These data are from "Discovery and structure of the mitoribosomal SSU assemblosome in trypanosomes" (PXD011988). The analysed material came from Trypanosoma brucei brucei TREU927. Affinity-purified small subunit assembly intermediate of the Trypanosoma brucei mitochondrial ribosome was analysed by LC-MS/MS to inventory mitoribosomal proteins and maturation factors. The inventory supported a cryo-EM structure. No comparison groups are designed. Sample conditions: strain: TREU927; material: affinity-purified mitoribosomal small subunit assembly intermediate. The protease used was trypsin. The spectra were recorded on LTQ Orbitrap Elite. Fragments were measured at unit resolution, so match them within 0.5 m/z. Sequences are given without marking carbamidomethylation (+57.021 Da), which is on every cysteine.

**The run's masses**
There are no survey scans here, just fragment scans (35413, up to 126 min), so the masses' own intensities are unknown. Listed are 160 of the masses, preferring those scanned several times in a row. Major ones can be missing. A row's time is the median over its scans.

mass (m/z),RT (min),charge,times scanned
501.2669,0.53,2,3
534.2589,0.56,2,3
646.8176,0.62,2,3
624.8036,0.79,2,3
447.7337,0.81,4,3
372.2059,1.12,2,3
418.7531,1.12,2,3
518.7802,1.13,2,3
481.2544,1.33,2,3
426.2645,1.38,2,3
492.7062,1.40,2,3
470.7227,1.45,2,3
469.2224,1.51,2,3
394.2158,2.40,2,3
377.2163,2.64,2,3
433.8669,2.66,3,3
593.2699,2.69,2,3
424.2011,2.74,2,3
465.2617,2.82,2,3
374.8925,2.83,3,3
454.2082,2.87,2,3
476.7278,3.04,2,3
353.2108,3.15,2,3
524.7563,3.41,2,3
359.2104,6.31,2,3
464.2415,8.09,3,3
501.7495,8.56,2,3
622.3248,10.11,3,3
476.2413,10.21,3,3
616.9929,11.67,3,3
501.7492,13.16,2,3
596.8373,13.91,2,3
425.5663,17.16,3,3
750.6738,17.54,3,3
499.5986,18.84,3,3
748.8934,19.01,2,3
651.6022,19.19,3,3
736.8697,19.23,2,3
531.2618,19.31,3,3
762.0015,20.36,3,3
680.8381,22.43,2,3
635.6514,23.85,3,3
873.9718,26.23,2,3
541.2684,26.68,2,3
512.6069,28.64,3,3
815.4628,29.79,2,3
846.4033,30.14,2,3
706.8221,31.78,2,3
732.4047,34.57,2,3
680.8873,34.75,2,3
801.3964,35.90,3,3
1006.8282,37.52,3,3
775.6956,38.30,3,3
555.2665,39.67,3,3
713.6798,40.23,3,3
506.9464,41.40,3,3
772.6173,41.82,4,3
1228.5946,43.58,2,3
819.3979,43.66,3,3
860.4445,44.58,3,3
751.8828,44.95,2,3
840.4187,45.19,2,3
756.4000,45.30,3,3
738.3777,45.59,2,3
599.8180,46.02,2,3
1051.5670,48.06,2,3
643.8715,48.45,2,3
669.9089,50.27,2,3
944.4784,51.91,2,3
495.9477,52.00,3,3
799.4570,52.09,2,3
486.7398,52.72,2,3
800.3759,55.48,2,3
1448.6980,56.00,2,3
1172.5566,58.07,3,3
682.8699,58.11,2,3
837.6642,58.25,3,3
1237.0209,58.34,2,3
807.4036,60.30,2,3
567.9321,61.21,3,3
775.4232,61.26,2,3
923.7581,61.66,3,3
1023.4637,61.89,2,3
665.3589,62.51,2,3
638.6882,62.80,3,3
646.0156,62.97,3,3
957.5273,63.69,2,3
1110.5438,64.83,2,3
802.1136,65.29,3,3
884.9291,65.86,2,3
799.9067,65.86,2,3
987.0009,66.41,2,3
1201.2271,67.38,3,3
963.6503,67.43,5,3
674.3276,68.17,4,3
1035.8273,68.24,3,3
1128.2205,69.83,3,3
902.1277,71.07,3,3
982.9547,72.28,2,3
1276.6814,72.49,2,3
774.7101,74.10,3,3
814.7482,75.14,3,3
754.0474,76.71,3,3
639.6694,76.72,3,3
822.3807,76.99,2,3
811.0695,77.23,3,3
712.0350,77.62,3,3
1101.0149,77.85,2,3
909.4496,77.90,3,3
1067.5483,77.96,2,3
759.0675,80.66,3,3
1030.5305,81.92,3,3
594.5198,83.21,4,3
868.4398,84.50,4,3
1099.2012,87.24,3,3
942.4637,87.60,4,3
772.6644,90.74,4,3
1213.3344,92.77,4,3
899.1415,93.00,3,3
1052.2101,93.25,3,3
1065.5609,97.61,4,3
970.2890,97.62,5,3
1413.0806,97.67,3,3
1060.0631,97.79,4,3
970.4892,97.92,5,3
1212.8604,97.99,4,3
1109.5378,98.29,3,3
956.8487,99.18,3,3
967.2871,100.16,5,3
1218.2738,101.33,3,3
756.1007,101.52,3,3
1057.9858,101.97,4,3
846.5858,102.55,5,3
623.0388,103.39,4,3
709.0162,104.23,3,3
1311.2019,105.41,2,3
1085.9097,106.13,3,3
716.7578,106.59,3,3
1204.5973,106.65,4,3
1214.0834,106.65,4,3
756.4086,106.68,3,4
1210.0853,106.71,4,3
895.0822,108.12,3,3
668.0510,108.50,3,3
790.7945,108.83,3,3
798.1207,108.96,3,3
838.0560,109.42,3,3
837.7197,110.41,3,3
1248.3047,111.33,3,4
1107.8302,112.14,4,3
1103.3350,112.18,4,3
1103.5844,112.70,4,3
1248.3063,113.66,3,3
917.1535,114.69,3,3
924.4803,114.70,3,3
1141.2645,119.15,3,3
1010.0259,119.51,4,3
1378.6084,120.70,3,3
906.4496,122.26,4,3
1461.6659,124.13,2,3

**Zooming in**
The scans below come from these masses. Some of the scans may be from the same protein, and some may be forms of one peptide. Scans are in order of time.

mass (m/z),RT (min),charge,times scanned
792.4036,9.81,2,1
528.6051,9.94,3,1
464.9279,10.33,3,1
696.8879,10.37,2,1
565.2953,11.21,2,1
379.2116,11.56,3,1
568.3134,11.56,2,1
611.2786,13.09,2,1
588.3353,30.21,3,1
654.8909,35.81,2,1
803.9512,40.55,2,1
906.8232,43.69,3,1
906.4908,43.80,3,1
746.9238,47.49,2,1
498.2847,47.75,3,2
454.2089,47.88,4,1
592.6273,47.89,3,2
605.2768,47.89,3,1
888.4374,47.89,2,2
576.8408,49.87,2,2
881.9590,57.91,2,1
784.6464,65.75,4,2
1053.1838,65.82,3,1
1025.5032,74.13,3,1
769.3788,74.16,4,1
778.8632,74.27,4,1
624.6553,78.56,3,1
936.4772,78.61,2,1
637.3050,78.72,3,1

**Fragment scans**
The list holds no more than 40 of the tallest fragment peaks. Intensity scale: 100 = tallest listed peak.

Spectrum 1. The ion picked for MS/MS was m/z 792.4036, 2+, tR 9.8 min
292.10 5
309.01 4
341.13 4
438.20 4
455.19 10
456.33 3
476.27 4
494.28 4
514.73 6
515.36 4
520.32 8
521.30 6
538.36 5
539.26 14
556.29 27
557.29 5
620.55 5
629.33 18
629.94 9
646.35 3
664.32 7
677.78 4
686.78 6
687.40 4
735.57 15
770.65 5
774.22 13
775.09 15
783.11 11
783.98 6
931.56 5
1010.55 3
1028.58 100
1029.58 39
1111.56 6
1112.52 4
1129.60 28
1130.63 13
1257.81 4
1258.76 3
Peptide: NPDKTPPTSAVSVDR 99%
Source protein: Dehydrogenase-like protein (Tb03.27F10.410, Q57WY0)
Ions assigned: 476.27 [y4], 646.35 [y6], 931.56 [y9], 1028.58 [y10], 514.73 [y10++], 1129.60 [y11], 1257.81 [y12], 686.78 [y13++], 735.57 [y14++], 455.19 [b4], 556.29 [b5], 1010.55 [y10-H2O], 1111.56 [y11-H2O], 309.01 [b3-H2O], 438.20 [b4-NH3], 538.36 [b5-H2O], 539.26 [b5-NH3], 629.33 [y6-NH3 or y12++], 456.33 [b4 13C], 1029.58 [y10 13C], 1130.63 [y11 13C], 1258.76 [y12 13C]

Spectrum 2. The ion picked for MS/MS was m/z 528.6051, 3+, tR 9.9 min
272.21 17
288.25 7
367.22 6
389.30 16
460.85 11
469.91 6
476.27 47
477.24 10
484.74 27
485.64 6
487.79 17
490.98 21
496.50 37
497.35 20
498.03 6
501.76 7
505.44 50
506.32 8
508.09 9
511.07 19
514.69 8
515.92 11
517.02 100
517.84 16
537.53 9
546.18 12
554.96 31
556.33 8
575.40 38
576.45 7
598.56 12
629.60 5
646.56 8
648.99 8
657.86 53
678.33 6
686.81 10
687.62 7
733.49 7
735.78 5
The same neutral mass as scan 1, in a different charge state and at about the same time. The peaks in common include scan 1's b5, y4, y6, y13++ and y14++.
Peptide: NPDKTPPTSAVSVDR 99%
Source protein: Dehydrogenase-like protein (Tb03.27F10.410, Q57WY0)
Ions assigned: 389.30 [y3], 476.27 [y4], 575.40 [y5], 288.25 [y5++], 646.56 [y6], 733.49 [y7], 629.60 [y12++], 686.81 [y13++], 735.78 [y14++], 490.98 [y14+++], 556.33 [b5], 469.91 [b9++], 505.44 [b10++], 554.96 [b11++], 598.56 [b12++], 272.21 [y2-H2O], 460.85 [b9-H2O++], 496.50 [b10-H2O++], 477.24 [y4 13C], 576.45 [y5 13C]

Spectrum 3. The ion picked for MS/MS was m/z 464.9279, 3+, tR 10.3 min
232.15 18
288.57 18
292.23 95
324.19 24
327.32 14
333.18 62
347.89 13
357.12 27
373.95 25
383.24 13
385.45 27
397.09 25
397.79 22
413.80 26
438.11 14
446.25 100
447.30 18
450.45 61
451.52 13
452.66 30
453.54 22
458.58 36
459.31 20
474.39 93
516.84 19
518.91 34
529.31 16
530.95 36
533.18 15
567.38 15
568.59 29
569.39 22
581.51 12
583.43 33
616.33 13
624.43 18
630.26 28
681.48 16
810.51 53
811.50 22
Peptide: TRVPLGGEHLTGR 99%
Source protein: Dehydrogenase-like protein (Tb03.27F10.410, Q57WY0)
Ions assigned: 232.15 [y2], 333.18 [y3], 446.25 [y4], 583.43 [y5], 292.23 [y5++], 385.45 [y7++], 413.80 [y8++], 518.91 [y10++], 568.59 [y11++], 357.12 [b3], 567.38 [b5], 624.43 [b6], 681.48 [b7], 810.51 [b8], 474.39 [b9++], 530.95 [b10++], 581.51 [b11++], 459.31 [prec-H2O+++], 447.30 [y4 13C], 811.50 [b8 13C]

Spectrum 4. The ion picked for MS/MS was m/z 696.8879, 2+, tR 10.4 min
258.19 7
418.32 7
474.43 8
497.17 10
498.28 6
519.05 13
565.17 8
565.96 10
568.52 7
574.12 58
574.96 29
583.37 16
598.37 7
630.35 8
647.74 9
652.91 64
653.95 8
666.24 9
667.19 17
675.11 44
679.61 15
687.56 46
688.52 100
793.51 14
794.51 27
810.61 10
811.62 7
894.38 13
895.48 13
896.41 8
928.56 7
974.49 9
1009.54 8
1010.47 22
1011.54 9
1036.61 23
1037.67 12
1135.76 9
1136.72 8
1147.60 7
Same neutral mass as scan 3, in a different charge state and at about the same time. The peaks in common include that scan's b8, b9++, y5, y10++ and y11++.
Peptide: TRVPLGGEHLTGR 90%
Source protein: Dehydrogenase-like protein (Tb03.27F10.410, Q57WY0)
Ions assigned: 583.37 [y5], 1036.61 [y10], 519.05 [y10++], 1135.76 [y11], 568.52 [y11++], 258.19 [b2], 810.61 [b8], 474.43 [b9++], 793.51 [b8-NH3], 687.56 [prec-H2O++], 811.62 [b8 13C], 1037.67 [y10 13C], 1136.72 [y11 13C]

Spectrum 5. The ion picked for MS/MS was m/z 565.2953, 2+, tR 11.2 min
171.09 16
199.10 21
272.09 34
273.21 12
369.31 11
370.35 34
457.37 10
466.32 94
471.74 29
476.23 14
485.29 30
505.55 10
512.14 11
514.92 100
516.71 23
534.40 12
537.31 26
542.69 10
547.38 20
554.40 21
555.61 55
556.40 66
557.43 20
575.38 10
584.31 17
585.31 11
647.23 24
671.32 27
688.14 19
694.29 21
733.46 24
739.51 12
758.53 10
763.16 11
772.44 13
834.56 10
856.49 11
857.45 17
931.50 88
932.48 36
Compared with scan 1, the neutral mass is about 454.22 Da lighter. Shared peaks include that scan's y4, y9 and y10++.
Peptide: TPPTSAVSVDR 99%
Source protein: Dehydrogenase-like protein (Tb03.27F10.410, Q57WY0)
Ions assigned: 476.23 [y4], 575.38 [y5], 733.46 [y7], 834.56 [y8], 931.50 [y9], 466.32 [y9++], 514.92 [y10++], 199.10 [b2], 537.31 [b6-H2O], 171.09 [a2], 369.31 [a4], 556.40 [prec-H2O++], 932.48 [y9 13C]

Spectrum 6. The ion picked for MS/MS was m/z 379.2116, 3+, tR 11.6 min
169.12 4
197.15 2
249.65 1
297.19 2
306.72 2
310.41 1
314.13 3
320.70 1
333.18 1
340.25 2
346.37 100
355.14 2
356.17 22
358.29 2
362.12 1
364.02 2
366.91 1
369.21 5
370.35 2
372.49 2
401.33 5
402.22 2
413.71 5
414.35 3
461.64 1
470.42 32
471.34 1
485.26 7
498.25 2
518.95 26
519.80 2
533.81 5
Peptide: VPLGGEHLTGR 98%
Source protein: Dehydrogenase-like protein (Tb03.27F10.410, Q57WY0)
Ions assigned: 413.71 [y8++], 470.42 [y9++], 518.95 [y10++], 197.15 [b2], 169.12 [a2]

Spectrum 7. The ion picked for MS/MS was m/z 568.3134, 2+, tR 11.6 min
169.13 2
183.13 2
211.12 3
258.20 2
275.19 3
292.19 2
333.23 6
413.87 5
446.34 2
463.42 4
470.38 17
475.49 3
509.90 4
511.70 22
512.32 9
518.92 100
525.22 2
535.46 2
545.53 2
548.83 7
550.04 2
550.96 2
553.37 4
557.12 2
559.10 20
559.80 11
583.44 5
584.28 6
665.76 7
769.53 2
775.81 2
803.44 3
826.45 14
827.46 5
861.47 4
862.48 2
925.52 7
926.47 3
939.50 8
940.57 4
The same neutral mass as scan 6, at another charge and at about the same time. Shared peaks include that scan's y8++, y9++ and y10++.
Peptide: VPLGGEHLTGR 99%
Source protein: Dehydrogenase-like protein (Tb03.27F10.410, Q57WY0)
Ions assigned: 333.23 [y3], 446.34 [y4], 583.44 [y5], 769.53 [y7], 826.45 [y8], 413.87 [y8++], 939.50 [y9], 470.38 [y9++], 518.92 [y10++], 553.37 [b6], 803.44 [b8], 169.13 [a2], 559.10 [prec-H2O++], 827.46 [y8 13C], 940.57 [y9 13C]

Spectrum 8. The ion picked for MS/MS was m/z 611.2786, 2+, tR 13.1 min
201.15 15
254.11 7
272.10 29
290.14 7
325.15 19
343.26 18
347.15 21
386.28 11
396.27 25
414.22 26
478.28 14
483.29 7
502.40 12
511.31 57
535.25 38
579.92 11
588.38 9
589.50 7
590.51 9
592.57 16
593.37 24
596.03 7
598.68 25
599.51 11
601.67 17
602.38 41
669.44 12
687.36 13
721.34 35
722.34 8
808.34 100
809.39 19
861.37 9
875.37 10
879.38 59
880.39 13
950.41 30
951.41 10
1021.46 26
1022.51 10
Peptide: SLAAASDAGMGDR 99%
Source protein: Dehydrogenase-like protein (Tb03.27F10.410, Q57WY0)
Ions assigned: 290.14 [y2], 347.15 [y3], 478.28 [y4], 535.25 [y5], 721.34 [y7], 808.34 [y8], 879.38 [y9], 950.41 [y10], 1021.46 [y11], 511.31 [y11++], 201.15 [b2], 272.10 [b3], 343.26 [b4], 414.22 [b5], 687.36 [b8], 875.37 [b10], 861.37 [y9-H2O], 502.40 [y11-H2O++], 254.11 [b3-H2O], 325.15 [b4-H2O], 396.27 [b5-H2O], 483.29 [b6-H2O], 386.28 [a5], 602.38 [prec-H2O++], 722.34 [y7 13C], 809.39 [y8 13C], 880.39 [y9 13C], 951.41 [y10 13C], 1022.51 [y11 13C]

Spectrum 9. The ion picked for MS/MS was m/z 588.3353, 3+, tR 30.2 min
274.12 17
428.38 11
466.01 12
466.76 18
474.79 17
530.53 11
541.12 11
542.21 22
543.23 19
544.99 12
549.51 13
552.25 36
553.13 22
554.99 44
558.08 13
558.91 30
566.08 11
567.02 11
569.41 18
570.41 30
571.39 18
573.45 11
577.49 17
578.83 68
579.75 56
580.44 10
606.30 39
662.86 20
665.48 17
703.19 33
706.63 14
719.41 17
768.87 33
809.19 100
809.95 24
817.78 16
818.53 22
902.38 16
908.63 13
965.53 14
Peptide: RNAPLLQDLIRNPDK 90%
Source protein: Dehydrogenase-like protein (Tb03.27F10.410, Q57WY0)
Ions assigned: 428.38 [y7++], 606.30 [y10++], 662.86 [y11++], 474.79 [y12+++], 552.25 [b5], 665.48 [b6], 908.63 [b8], 703.19 [b12++], 809.19 [b14++], 558.91 [b10-H2O++]

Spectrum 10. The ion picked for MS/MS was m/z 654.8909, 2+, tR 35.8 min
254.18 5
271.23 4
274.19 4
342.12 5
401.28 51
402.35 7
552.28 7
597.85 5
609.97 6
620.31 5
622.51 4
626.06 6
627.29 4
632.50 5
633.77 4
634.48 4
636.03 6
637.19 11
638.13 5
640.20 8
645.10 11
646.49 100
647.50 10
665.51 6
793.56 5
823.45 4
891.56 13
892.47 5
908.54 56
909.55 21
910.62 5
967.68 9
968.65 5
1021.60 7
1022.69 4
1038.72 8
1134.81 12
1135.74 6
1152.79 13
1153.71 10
Relative to scan 9, the neutral mass is about 454.22 Da lighter. Shared peaks include that scan's b5, b6 and b8.
Peptide: RNAPLLQDLIR 99%
Source protein: Dehydrogenase-like protein (Tb03.27F10.410, Q57WY0)
Ions assigned: 401.28 [y3], 967.68 [y8], 1038.72 [y9], 1152.79 [y10], 552.28 [b5], 665.51 [b6], 793.56 [b7], 908.54 [b8], 1134.81 [b10], 254.18 [b2-NH3], 891.56 [b8-NH3], 402.35 [y3 13C], 892.47 [b8-NH3 13C], 909.55 [b8 13C], 968.65 [y8 13C], 1153.71 [y10 13C]

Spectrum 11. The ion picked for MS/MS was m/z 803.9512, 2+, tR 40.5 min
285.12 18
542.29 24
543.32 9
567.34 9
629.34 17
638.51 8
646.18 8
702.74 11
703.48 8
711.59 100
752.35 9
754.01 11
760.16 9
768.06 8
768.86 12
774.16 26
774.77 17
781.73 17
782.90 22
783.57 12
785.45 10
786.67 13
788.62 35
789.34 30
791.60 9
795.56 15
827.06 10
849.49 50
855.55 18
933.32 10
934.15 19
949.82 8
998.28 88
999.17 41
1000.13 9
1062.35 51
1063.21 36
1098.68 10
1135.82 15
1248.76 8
Peptide: NAPLLQDLIRNPDK 90%
Source protein: Dehydrogenase-like protein (Tb03.27F10.410, Q57WY0)
Ions assigned: 629.34 [y5], 855.55 [y7], 1098.68 [y9], 711.59 [y12++], 752.35 [b7], 1248.76 [b11]

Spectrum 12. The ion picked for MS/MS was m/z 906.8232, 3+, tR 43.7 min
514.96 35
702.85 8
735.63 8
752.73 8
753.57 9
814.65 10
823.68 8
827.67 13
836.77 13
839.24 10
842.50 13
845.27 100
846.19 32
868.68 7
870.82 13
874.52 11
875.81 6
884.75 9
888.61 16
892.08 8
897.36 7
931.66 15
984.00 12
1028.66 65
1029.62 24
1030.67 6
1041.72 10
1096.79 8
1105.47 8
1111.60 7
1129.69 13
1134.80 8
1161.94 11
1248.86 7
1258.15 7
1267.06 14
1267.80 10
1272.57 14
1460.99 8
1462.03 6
Against scan 1, this peptide measures about 1134.66 Da heavier. The peaks in common include scan 1's y9, y10, y10++ and y11.
Peptide: NAPLLQDLIRN(deam)PDKTPPTSAVSVDR 85% or NAPLLQDLIRNPDKTPPTSAVSVDR via the M+1 peak 5%
The extra dalton could be deamidation or an isotope peak.
Source protein: Dehydrogenase-like protein (Tb03.27F10.410, Q57WY0)
Ions assigned (top candidate): 931.66 [y9], 1028.66 [y10], 514.96 [y10++], 1129.69 [y11], 870.82 [y16++], 984.00 [y18++], 1041.72 [y19++], 1105.47 [y20++], 1267.06 [y23++], 845.27 [y23+++], 752.73 [b7], 1134.80 [b10], 1272.57 [b24++], 1111.60 [y11-H2O], 1096.79 [y20-H2O++], 1029.62 [y10 13C]

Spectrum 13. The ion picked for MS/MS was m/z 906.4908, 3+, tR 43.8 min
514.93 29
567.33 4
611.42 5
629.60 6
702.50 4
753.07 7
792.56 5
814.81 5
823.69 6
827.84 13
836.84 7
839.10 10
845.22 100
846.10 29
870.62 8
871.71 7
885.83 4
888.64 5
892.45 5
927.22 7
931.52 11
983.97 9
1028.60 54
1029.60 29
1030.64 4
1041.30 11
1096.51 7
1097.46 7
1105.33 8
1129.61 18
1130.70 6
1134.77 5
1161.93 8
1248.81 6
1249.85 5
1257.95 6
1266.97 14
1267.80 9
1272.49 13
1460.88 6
Relative to scan 12, this peptide measures about 1.00 Da lighter. Shared peaks include scan 12's y9, y10, y10++, y11, y16++, y19++, y20++ and y23++.
Peptide: NAPLLQDLIRNPDKTPPTSAVSVDR 99%
Source protein: Dehydrogenase-like protein (Tb03.27F10.410, Q57WY0)
Ions assigned: 931.52 [y9], 1028.60 [y10], 514.93 [y10++], 1129.61 [y11], 629.60 [y12++], 792.56 [y15++], 870.62 [y16++], 927.22 [y17++], 1041.30 [y19++], 1105.33 [y20++], 1161.93 [y21++], 1266.97 [y23++], 1134.77 [b10], 1248.81 [b11], 1460.88 [b13], 1272.49 [b24++], 839.10 [y23-H2O+++], 845.22 [y23+++ or b15++], 983.97 [y18++ or b18-H2O++], 1029.60 [y10 13C], 1130.70 [y11 13C], 1249.85 [b11 13C]

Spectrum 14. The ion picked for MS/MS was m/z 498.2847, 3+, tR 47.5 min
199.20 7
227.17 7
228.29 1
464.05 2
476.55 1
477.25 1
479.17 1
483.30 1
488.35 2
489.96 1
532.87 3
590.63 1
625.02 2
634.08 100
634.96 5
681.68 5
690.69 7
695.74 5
Peptide: LLSDLAHLDASLPK 99%
Source protein: Dehydrogenase-like protein (Tb03.27F10.410, Q57WY0)
Ions assigned: 532.87 [y10++], 634.08 [y12++], 690.69 [y13++], 625.02 [y12-H2O++], 199.20 [a2]

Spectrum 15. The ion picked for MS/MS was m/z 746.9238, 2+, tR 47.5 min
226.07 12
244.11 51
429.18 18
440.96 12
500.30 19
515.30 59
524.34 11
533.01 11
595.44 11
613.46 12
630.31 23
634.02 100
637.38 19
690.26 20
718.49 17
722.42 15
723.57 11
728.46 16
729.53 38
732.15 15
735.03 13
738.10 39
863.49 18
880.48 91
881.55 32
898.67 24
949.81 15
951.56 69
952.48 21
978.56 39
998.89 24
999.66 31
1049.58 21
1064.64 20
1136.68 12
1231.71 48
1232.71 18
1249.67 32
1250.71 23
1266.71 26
Peptide: LLSDLAHLDASLPK 99%
Source protein: Dehydrogenase-like protein (Tb03.27F10.410, Q57WY0)
Ions assigned: 244.11 [y2], 515.30 [y5], 630.31 [y6], 880.48 [y8], 440.96 [y8++], 951.56 [y9], 1064.64 [y10], 533.01 [y10++], 1266.71 [y12], 634.02 [y12++], 429.18 [b4], 613.46 [b6], 863.49 [b8], 978.56 [b9], 1049.58 [b10], 1136.68 [b11], 1249.67 [b12], 226.07 [y2-H2O], 524.34 [b5-H2O], 595.44 [b6-H2O], 1231.71 [b12-H2O], 722.42 [a7], 738.10 [prec-H2O++], 881.55 [y8 13C], 952.48 [y9 13C], 1232.71 [b12-H2O 13C], 1250.71 [b12 13C]

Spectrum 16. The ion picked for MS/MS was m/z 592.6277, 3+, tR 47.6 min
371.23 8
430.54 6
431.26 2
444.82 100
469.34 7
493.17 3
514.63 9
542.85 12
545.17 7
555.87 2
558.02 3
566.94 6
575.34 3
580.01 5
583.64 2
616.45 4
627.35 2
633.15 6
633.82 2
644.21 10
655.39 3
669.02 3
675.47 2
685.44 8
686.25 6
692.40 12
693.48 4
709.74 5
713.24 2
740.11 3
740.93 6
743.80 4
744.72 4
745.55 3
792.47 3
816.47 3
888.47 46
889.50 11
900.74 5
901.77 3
Peptide: RGGEDEPFPVFDAALR 99%
Source protein: Dehydrogenase-like protein (Tb03.27F10.410, Q57WY0)
Ions assigned: 545.17 [y5], 692.40 [y6], 888.47 [y8], 566.94 [y10++], 644.21 [b6], 542.85 [b10++], 444.82 [y8++ or b8++], 693.48 [y6 13C], 889.50 [y8 13C]

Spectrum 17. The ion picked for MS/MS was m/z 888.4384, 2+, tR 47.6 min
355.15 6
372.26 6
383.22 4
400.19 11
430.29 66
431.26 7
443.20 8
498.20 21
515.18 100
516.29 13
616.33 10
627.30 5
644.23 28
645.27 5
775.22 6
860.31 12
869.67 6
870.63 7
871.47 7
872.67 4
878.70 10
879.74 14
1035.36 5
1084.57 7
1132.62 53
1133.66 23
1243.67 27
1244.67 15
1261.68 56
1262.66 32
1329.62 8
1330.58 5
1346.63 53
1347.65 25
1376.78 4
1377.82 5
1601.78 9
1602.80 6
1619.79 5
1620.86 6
Peptide: RGGEDEPFPVFDAALR 99%
Source protein: Dehydrogenase-like protein (Tb03.27F10.410, Q57WY0)
Ions assigned: 430.29 [y4], 1132.62 [y10], 1261.68 [y11], 1376.78 [y12], 1619.79 [y15], 400.19 [b4], 515.18 [b5], 644.23 [b6], 1084.57 [b10], 1346.63 [b12], 1601.78 [b15], 870.63 [y8-H2O], 1243.67 [y11-H2O], 383.22 [b4-NH3], 498.20 [b5-NH3], 627.30 [b6-NH3], 1329.62 [b12-NH3], 372.26 [a4], 860.31 [a8], 616.33 [a6 or b11++], 879.74 [prec-H2O++], 431.26 [y4 13C], 516.29 [b5 13C], 645.27 [b6 13C], 1133.66 [y10 13C], 1262.66 [y11 13C], 1330.58 [b12-NH3 13C], 1347.65 [b12 13C], 1620.86 [y15 13C]

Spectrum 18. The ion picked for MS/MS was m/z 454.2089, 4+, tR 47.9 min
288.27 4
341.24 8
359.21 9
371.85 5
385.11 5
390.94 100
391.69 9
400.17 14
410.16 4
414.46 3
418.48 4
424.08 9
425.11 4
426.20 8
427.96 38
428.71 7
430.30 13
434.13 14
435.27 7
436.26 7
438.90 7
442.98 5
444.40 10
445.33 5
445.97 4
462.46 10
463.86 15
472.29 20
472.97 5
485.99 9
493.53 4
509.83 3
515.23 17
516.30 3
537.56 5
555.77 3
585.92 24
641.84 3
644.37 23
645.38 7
Compared with scan 17, the neutral mass is about 37.94 Da heavier. Recurring here: scan 17's b4, b5, b6 and y4.
Peptide: RGGEDEPFPVFDAALR with a calcium ion in place of two protons (+37.947 Da); the site is not settled 90%
Source protein: Dehydrogenase-like protein (Tb03.27F10.410, Q57WY0)
Ions assigned: 288.27 [y2], 359.21 [y3], 430.30 [y4], 463.86 [y8++], 585.92 [y10++], 400.17 [b4], 515.23 [b5], 644.37 [b6], 341.24 [y3-H2O], 516.30 [b5 13C], 645.38 [b6 13C]

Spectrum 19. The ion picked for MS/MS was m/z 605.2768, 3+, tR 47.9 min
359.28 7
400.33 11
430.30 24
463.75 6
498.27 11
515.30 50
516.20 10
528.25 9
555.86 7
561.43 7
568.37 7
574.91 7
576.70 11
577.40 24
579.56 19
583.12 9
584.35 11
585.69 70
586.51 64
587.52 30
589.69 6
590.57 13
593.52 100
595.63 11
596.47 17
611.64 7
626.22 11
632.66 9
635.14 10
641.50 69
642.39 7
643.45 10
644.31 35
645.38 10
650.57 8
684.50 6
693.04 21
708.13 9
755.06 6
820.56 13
The same neutral mass as scan 18, at another charge and at about the same time. Shared peaks include scan 18's b4, b5, b6, y3, y4, y8++ and y10++.
Peptide: RGGEDEPFPVFDAALR with a calcium ion in place of two protons (+37.947 Da); the site is not settled 90%
Source protein: Dehydrogenase-like protein (Tb03.27F10.410, Q57WY0)
Ions assigned: 359.28 [y3], 430.30 [y4], 463.75 [y8++], 585.69 [y10++], 650.57 [y11++], 708.13 [y12++], 400.33 [b4], 515.30 [b5], 644.31 [b6], 693.04 [b12++], 641.50 [y11-H2O++], 498.27 [b5-NH3], 626.22 [b6-H2O], 820.56 [b15++ or y15-H2O++], 516.20 [b5 13C], 645.38 [b6 13C]

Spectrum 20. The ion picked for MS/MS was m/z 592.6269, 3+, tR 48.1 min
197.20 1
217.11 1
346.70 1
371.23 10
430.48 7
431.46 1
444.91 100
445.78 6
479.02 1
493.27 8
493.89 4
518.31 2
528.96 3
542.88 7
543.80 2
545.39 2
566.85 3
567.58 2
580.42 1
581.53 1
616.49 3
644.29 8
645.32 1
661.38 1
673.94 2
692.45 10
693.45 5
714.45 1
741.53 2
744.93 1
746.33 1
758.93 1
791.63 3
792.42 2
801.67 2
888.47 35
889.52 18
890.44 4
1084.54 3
The same precursor as scan 16. The peaks in common include that scan's b6, b10++, y5, y6 and y10++.
Peptide: RGGEDEPFPVFDAALR 99%
Source protein: Dehydrogenase-like protein (Tb03.27F10.410, Q57WY0)
Ions assigned: 430.48 [y4], 545.39 [y5], 692.45 [y6], 791.63 [y7], 518.31 [y9++], 566.85 [y10++], 644.29 [b6], 371.23 [b7++], 493.27 [b9++], 1084.54 [b10], 542.88 [b10++], 616.49 [b11++], 444.91 [b8++ or y8++], 888.47 [b8 or y8], 431.46 [y4 13C], 645.32 [b6 13C], 693.45 [y6 13C]

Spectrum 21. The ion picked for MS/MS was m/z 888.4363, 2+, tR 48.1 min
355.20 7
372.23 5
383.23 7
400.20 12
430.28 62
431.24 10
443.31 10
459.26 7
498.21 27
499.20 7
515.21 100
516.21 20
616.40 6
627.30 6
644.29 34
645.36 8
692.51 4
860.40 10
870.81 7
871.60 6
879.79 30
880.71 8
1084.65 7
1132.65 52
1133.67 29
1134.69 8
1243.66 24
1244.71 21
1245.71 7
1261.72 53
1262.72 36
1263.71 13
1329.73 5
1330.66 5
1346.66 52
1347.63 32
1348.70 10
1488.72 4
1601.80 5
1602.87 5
The same neutral mass as scan 20, in a different charge state and at about the same time. The peaks in common include that scan's b6, b10, y4 and y6.
Peptide: RGGEDEPFPVFDAALR 99%
Source protein: Dehydrogenase-like protein (Tb03.27F10.410, Q57WY0)
Ions assigned: 430.28 [y4], 692.51 [y6], 1132.65 [y10], 1261.72 [y11], 400.20 [b4], 515.21 [b5], 644.29 [b6], 1084.65 [b10], 1346.66 [b12], 1243.66 [y11-H2O], 383.23 [b4-NH3], 498.21 [b5-NH3], 627.30 [b6-NH3], 1329.73 [b12-NH3], 372.23 [a4], 860.40 [a8], 879.79 [prec-H2O++], 431.24 [y4 13C], 499.20 [b5-NH3 13C], 516.21 [b5 13C], 645.36 [b6 13C], 1133.67 [y10 13C], 1244.71 [y11-H2O 13C], 1262.72 [y11 13C], 1330.66 [b12-NH3 13C], 1347.63 [b12 13C]

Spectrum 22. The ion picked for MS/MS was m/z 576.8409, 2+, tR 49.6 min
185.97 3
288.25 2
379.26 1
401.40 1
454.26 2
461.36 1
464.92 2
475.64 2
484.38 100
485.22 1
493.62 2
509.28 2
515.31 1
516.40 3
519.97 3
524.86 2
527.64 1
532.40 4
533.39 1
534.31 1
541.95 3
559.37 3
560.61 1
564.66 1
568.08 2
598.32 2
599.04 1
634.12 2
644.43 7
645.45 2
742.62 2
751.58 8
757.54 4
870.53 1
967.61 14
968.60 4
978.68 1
Peptide: NAPLLQDLIR 99%
Source protein: Dehydrogenase-like protein (Tb03.27F10.410, Q57WY0)
Ions assigned: 288.25 [y2], 516.40 [y4], 644.43 [y5], 757.54 [y6], 967.61 [y8], 484.38 [y8++], 519.97 [y9++], 185.97 [b2], 509.28 [b5], 568.08 [prec-H2O++], 645.45 [y5 13C], 968.60 [y8 13C]

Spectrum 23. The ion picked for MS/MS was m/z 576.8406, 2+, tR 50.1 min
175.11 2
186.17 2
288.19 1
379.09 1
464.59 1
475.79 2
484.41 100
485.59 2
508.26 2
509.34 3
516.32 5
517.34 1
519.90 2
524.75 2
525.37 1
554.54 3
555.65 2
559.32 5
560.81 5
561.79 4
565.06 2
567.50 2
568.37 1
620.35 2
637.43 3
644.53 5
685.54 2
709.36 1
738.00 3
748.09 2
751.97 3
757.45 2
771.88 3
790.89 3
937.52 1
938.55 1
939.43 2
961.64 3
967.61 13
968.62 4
Same precursor as scan 22. The peaks in common include scan 22's b5, y2, y4, y5, y6, y8, y8++ and y9++.
Peptide: NAPLLQDLIR 99%
Source protein: Dehydrogenase-like protein (Tb03.27F10.410, Q57WY0)
Ions assigned: 175.11 [y1], 288.19 [y2], 516.32 [y4], 644.53 [y5], 757.45 [y6], 967.61 [y8], 484.41 [y8++], 519.90 [y9++], 186.17 [b2], 509.34 [b5], 637.43 [b6], 961.64 [b9-NH3], 517.34 [y4 13C], 968.62 [y8 13C]

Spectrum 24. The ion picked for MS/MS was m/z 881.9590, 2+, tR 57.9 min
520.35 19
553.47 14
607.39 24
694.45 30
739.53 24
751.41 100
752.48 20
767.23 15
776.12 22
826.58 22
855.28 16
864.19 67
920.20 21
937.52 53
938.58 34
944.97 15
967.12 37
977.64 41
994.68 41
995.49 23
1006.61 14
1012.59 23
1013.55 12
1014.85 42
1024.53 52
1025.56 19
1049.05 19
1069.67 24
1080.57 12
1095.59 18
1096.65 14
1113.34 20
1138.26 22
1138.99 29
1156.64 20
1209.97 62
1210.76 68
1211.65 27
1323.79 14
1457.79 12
Peptide: LVQVLDASWGSSTMLR 99%
Source protein: Dehydrogenase-like protein (Tb03.27F10.410, Q57WY0)
Ions assigned: 520.35 [y4], 607.39 [y5], 694.45 [y6], 751.41 [y7], 937.52 [y8], 1024.53 [y9], 1095.59 [y10], 1210.76 [y11], 1323.79 [y12], 776.12 [y14++], 553.47 [b5], 739.53 [b7], 826.58 [b8], 1012.59 [b9], 1069.67 [b10], 1156.64 [b11], 1006.61 [y9-H2O], 994.68 [b9-H2O], 1457.79 [b14-H2O], 752.48 [y7 13C], 938.58 [y8 13C], 995.49 [b9-H2O 13C], 1013.55 [b9 13C], 1025.56 [y9 13C], 1096.65 [y10 13C], 1211.65 [y11 13C]

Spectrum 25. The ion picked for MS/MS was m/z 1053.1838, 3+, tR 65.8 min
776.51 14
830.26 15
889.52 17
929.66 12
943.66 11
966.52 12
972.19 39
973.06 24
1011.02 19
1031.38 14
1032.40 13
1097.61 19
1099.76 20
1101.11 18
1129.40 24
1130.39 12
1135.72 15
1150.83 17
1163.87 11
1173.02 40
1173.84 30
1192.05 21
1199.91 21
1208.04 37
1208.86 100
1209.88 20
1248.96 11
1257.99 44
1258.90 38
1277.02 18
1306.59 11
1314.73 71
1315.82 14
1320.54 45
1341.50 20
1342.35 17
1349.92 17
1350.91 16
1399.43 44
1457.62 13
Peptide: MISQALVASHNAAAAEALSMAHALGIEDQSK with a sodium ion in place of a proton (+21.982 Da); the site is not settled 40%
Source protein: Dehydrogenase-like protein (Tb03.27F10.410, Q57WY0), if the peptide is right
Ions assigned: 776.51 [y7], 889.52 [y8], 1097.61 [y10], 1129.40 [y22++], 1173.02 [y23++], 1208.04 [y24++], 1257.99 [y25++], 1349.92 [y27++], 1457.62 [y29++], 972.19 [y29+++], 830.26 [b17++], 1031.38 [b21++], 1099.76 [b22++], 1192.05 [b24++], 1277.02 [b26++]

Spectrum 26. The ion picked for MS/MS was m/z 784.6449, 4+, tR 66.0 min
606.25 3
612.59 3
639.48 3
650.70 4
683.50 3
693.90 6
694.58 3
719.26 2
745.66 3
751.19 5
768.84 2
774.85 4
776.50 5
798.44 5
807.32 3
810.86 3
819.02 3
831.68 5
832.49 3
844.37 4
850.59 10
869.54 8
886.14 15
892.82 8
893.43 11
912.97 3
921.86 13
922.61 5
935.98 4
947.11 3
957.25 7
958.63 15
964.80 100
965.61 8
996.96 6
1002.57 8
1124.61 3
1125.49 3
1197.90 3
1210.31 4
Peptide: MISQALVASHNAAAAEALSMAHALGIEDQSK 99%
Source protein: Dehydrogenase-like protein (Tb03.27F10.410, Q57WY0)
Ions assigned: 606.25 [y5], 776.50 [y7], 850.59 [y16++], 886.14 [y17++], 921.86 [y18++], 892.82 [y27+++], 964.80 [y29+++], 819.02 [b17++], 958.63 [y29-H2O+++]

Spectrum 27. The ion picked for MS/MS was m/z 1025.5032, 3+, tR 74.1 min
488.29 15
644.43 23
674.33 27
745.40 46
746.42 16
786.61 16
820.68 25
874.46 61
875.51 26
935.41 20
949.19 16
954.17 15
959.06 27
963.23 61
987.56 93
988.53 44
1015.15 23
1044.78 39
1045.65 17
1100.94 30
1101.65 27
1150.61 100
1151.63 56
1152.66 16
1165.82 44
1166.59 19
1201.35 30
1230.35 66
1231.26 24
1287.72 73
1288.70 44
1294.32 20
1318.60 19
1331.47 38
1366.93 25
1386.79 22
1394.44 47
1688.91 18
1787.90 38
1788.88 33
Peptide: SLAAASDAGMGDRDLASVVHYIEAGEAELR 99%
Source protein: Dehydrogenase-like protein (Tb03.27F10.410, Q57WY0)
Ions assigned: 488.29 [y4], 674.33 [y6], 745.40 [y7], 874.46 [y8], 987.56 [y9], 1150.61 [y10], 644.43 [y11++], 1386.79 [y12], 1230.35 [y23++], 820.68 [y23+++], 1331.47 [y25++], 1366.93 [y26++], 935.41 [y27+++], 959.06 [y28+++], 1318.60 [b14], 1688.91 [b18], 1787.90 [b19], 963.23 [b20++], 1044.78 [b21++], 1165.82 [b23++], 1201.35 [b24++], 1294.32 [b26++], 1394.44 [b28++], 786.61 [b17-H2O++], 954.17 [b20-H2O++], 1100.94 [b22++ or y20++], 1287.72 [y11 or y24++], 746.42 [y7 13C], 988.53 [y9 13C], 1151.63 [y10 13C], 1788.88 [b19 13C]

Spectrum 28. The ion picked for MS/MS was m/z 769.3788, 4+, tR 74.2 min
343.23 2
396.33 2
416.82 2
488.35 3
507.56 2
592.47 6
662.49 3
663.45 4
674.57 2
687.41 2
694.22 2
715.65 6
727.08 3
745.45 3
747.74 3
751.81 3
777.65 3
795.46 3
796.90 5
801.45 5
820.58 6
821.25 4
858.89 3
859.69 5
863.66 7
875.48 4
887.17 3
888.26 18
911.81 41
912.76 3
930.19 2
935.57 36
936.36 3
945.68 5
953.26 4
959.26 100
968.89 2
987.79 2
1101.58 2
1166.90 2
The same neutral mass as scan 27, in a different charge state and at about the same time. Shared peaks include that scan's y4, y7, y27+++ and y28+++.
Peptide: SLAAASDAGMGDRDLASVVHYIEAGEAELR 99%
Source protein: Dehydrogenase-like protein (Tb03.27F10.410, Q57WY0)
Ions assigned: 488.35 [y4], 745.45 [y7], 888.26 [y25+++], 911.81 [y26+++], 935.57 [y27+++], 959.26 [y28+++], 343.23 [b4], 687.41 [b8], 875.48 [b10], 751.81 [b16++]

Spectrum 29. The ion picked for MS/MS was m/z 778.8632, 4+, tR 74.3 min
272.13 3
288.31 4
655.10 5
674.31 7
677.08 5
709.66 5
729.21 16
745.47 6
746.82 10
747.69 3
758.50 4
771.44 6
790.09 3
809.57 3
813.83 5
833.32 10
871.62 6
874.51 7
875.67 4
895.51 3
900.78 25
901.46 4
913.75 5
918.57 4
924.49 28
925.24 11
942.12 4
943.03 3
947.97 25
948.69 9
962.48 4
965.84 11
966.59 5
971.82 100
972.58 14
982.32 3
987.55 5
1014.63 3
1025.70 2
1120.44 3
Compared with scan 27, the neutral mass is about 37.94 Da heavier. Shared peaks include that scan's y6, y7, y8 and y9. Shifted by that mass, divided by the ion's charge: scan 27's y23+++ to 833.32, y27+++ to 947.97, y28+++ to 971.82.
Peptide: SLAAASDAGMGDRDLASVVHYIEAGEAELR + a calcium ion in place of two protons (+37.947 Da) (site open) 90%
Source protein: Dehydrogenase-like protein (Tb03.27F10.410, Q57WY0)
Ions assigned: 288.31 [y2], 674.31 [y6], 745.47 [y7], 874.51 [y8], 987.55 [y9], 1014.63 [y18++], 746.82 [y20+++], 833.32 [y23+++], 900.78 [y25+++], 924.49 [y26+++], 947.97 [y27+++], 971.82 [y28+++], 272.13 [b3], 913.75 [b19++], 965.84 [y28-H2O+++ or y28-NH3+++], 875.67 [y8 13C]

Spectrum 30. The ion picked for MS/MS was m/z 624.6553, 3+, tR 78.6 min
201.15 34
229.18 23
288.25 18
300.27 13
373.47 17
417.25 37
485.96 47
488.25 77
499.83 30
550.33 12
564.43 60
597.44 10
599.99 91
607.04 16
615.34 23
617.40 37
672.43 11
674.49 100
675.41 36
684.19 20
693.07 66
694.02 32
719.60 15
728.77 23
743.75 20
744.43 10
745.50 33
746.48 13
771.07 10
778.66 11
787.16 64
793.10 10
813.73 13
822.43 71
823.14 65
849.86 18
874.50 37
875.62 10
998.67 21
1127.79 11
Against scan 27, the neutral mass is about 1202.54 Da lighter. The peaks in common include that scan's y4, y6, y7 and y8. Moved by the same mass, divided by the ion's charge: scan 27's b23++ to 564.43 (b10++ here), b24++ to 599.99 (b11++ here), b26++ to 693.07 (b13++ here), b28++ to 793.10 (b15++ here).
Peptide: DLASVVHYIEAGEAELR 99%
Source protein: Dehydrogenase-like protein (Tb03.27F10.410, Q57WY0)
Ions assigned: 288.25 [y2], 417.25 [y3], 488.25 [y4], 617.40 [y5], 674.49 [y6], 745.50 [y7], 373.47 [y7++], 874.50 [y8], 743.75 [y13++], 787.16 [y14++], 822.43 [y15++], 229.18 [b2], 300.27 [b3], 998.67 [b9], 499.83 [b9++], 1127.79 [b10], 564.43 [b10++], 599.99 [b11++], 693.07 [b13++], 728.77 [b14++], 793.10 [b15++], 849.86 [b16++], 684.19 [b13-H2O++], 719.60 [b14-H2O++], 201.15 [a2], 675.41 [y6 13C], 746.48 [y7 13C], 875.62 [y8 13C]

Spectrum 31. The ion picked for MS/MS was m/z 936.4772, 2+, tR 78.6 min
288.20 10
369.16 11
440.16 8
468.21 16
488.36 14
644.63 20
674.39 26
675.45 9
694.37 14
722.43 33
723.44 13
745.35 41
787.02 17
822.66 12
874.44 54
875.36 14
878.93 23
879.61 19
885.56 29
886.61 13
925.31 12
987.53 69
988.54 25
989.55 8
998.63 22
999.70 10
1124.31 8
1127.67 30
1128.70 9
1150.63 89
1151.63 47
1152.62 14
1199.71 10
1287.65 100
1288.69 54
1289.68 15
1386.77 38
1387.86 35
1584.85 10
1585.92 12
Same neutral mass as scan 30, in a different charge state and at about the same time. Shared peaks include scan 30's b10, y2, y4, y6, y7, y8, y14++ and y15++.
Peptide: DLASVVHYIEAGEAELR 99%
Source protein: Dehydrogenase-like protein (Tb03.27F10.410, Q57WY0)
Ions assigned: 288.20 [y2], 488.36 [y4], 674.39 [y6], 745.35 [y7], 874.44 [y8], 987.53 [y9], 1150.63 [y10], 1287.65 [y11], 644.63 [y11++], 1386.77 [y12], 787.02 [y14++], 822.66 [y15++], 878.93 [y16++], 722.43 [b7], 885.56 [b8], 998.63 [b9], 1127.67 [b10], 1584.85 [b15], 369.16 [b4-H2O], 468.21 [b5-H2O], 675.45 [y6 13C], 723.44 [b7 13C], 875.36 [y8 13C], 886.61 [b8 13C], 988.54 [y9 13C], 999.70 [b9 13C], 1128.70 [b10 13C], 1151.63 [y10 13C], 1288.69 [y11 13C], 1387.86 [y12 13C], 1585.92 [b15 13C]

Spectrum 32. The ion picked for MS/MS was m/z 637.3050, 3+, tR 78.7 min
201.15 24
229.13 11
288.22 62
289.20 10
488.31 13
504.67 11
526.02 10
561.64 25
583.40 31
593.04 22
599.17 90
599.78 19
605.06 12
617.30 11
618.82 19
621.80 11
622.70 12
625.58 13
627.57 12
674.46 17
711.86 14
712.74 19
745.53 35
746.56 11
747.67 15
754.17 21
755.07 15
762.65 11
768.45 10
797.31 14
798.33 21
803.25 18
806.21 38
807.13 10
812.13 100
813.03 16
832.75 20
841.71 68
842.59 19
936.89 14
Compared with scan 30, this peptide measures about 37.95 Da heavier. Recurring here: that scan's b2, y2, y4, y5, y6 and y7. Shifted by that mass, divided by the ion's charge: scan 30's b10++ to 583.40, b11++ to 618.82, b13++ to 711.86, b14++ to 747.67, b15++ to 812.13.
Peptide: DLASVVHYIEAGEAELR and a calcium ion in place of two protons (+37.947 Da), position not fixed by the fragments 90%
Source protein: Dehydrogenase-like protein (Tb03.27F10.410, Q57WY0)
Ions assigned: 288.22 [y2], 488.31 [y4], 617.30 [y5], 674.46 [y6], 745.53 [y7], 762.65 [y13++], 806.21 [y14++], 841.71 [y15++], 561.64 [y15+++], 599.17 [y16+++], 229.13 [b2], 583.40 [b10++], 618.82 [b11++], 711.86 [b13++], 747.67 [b14++], 812.13 [b15++], 201.15 [a2], 746.56 [y7 13C]

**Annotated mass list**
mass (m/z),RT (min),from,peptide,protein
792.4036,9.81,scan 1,NPDKTPPTSAVSVDR,Tb03.27F10.410
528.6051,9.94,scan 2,NPDKTPPTSAVSVDR,Tb03.27F10.410
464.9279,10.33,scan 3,TRVPLGGEHLTGR,Tb03.27F10.410
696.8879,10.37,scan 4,TRVPLGGEHLTGR,Tb03.27F10.410
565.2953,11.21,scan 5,TPPTSAVSVDR,Tb03.27F10.410
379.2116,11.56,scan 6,VPLGGEHLTGR,Tb03.27F10.410
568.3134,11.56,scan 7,VPLGGEHLTGR,Tb03.27F10.410
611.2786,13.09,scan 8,SLAAASDAGMGDR,Tb03.27F10.410
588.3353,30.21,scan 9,RNAPLLQDLIRNPDK,Tb03.27F10.410
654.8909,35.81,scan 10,RNAPLLQDLIR,Tb03.27F10.410
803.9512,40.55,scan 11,NAPLLQDLIRNPDK,Tb03.27F10.410
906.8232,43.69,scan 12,NAPLLQDLIRN(deam)PDKTPPTSAVSVDR,Tb03.27F10.410
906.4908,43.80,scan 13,NAPLLQDLIRNPDKTPPTSAVSVDR,Tb03.27F10.410
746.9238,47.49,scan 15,LLSDLAHLDASLPK,Tb03.27F10.410
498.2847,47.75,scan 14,LLSDLAHLDASLPK,Tb03.27F10.410
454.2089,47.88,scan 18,"RGGEDEPFPVFDAALR and a calcium ion in place of two protons (+37.947 Da), position not fixed by the fragments",Tb03.27F10.410
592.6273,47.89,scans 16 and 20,RGGEDEPFPVFDAALR,Tb03.27F10.410
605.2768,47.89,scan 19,"RGGEDEPFPVFDAALR and a calcium ion in place of two protons (+37.947 Da), position not fixed by the fragments",Tb03.27F10.410
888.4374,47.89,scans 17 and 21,RGGEDEPFPVFDAALR,Tb03.27F10.410
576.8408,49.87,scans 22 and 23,NAPLLQDLIR,Tb03.27F10.410
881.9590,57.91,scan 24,LVQVLDASWGSSTMLR,Tb03.27F10.410
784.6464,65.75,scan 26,MISQALVASHNAAAAEALSMAHALGIEDQSK,Tb03.27F10.410
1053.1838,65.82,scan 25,MISQALVASHNAAAAEALSMAHALGIEDQSK + a sodium ion in place of a proton (+21.982 Da) (site open) (only a guess),"Tb03.27F10.410, if the peptide is right"
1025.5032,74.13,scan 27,SLAAASDAGMGDRDLASVVHYIEAGEAELR,Tb03.27F10.410
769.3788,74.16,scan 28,SLAAASDAGMGDRDLASVVHYIEAGEAELR,Tb03.27F10.410
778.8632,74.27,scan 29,SLAAASDAGMGDRDLASVVHYIEAGEAELR with a calcium ion in place of two protons (+37.947 Da) (unlocalised),Tb03.27F10.410
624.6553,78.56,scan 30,DLASVVHYIEAGEAELR,Tb03.27F10.410
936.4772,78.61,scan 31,DLASVVHYIEAGEAELR,Tb03.27F10.410
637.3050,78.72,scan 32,DLASVVHYIEAGEAELR + a calcium ion in place of two protons (+37.947 Da) (site open),Tb03.27F10.410

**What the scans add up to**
- Scans 1, 2, 3, 4, 5, 6, 7, 8, 9, 10, 11, 12, 13, 14, 15, 16, 17, 18, 19, 20, 21, 22, 23, 24, 26, 27, 28, 29, 30, 31 and 32: 16 peptides of Dehydrogenase-like protein (Tb03.27F10.410, Q57WY0). These scans cover residues 190-322 and 325-337 of its 370 residues. Scan 25 may belong here too.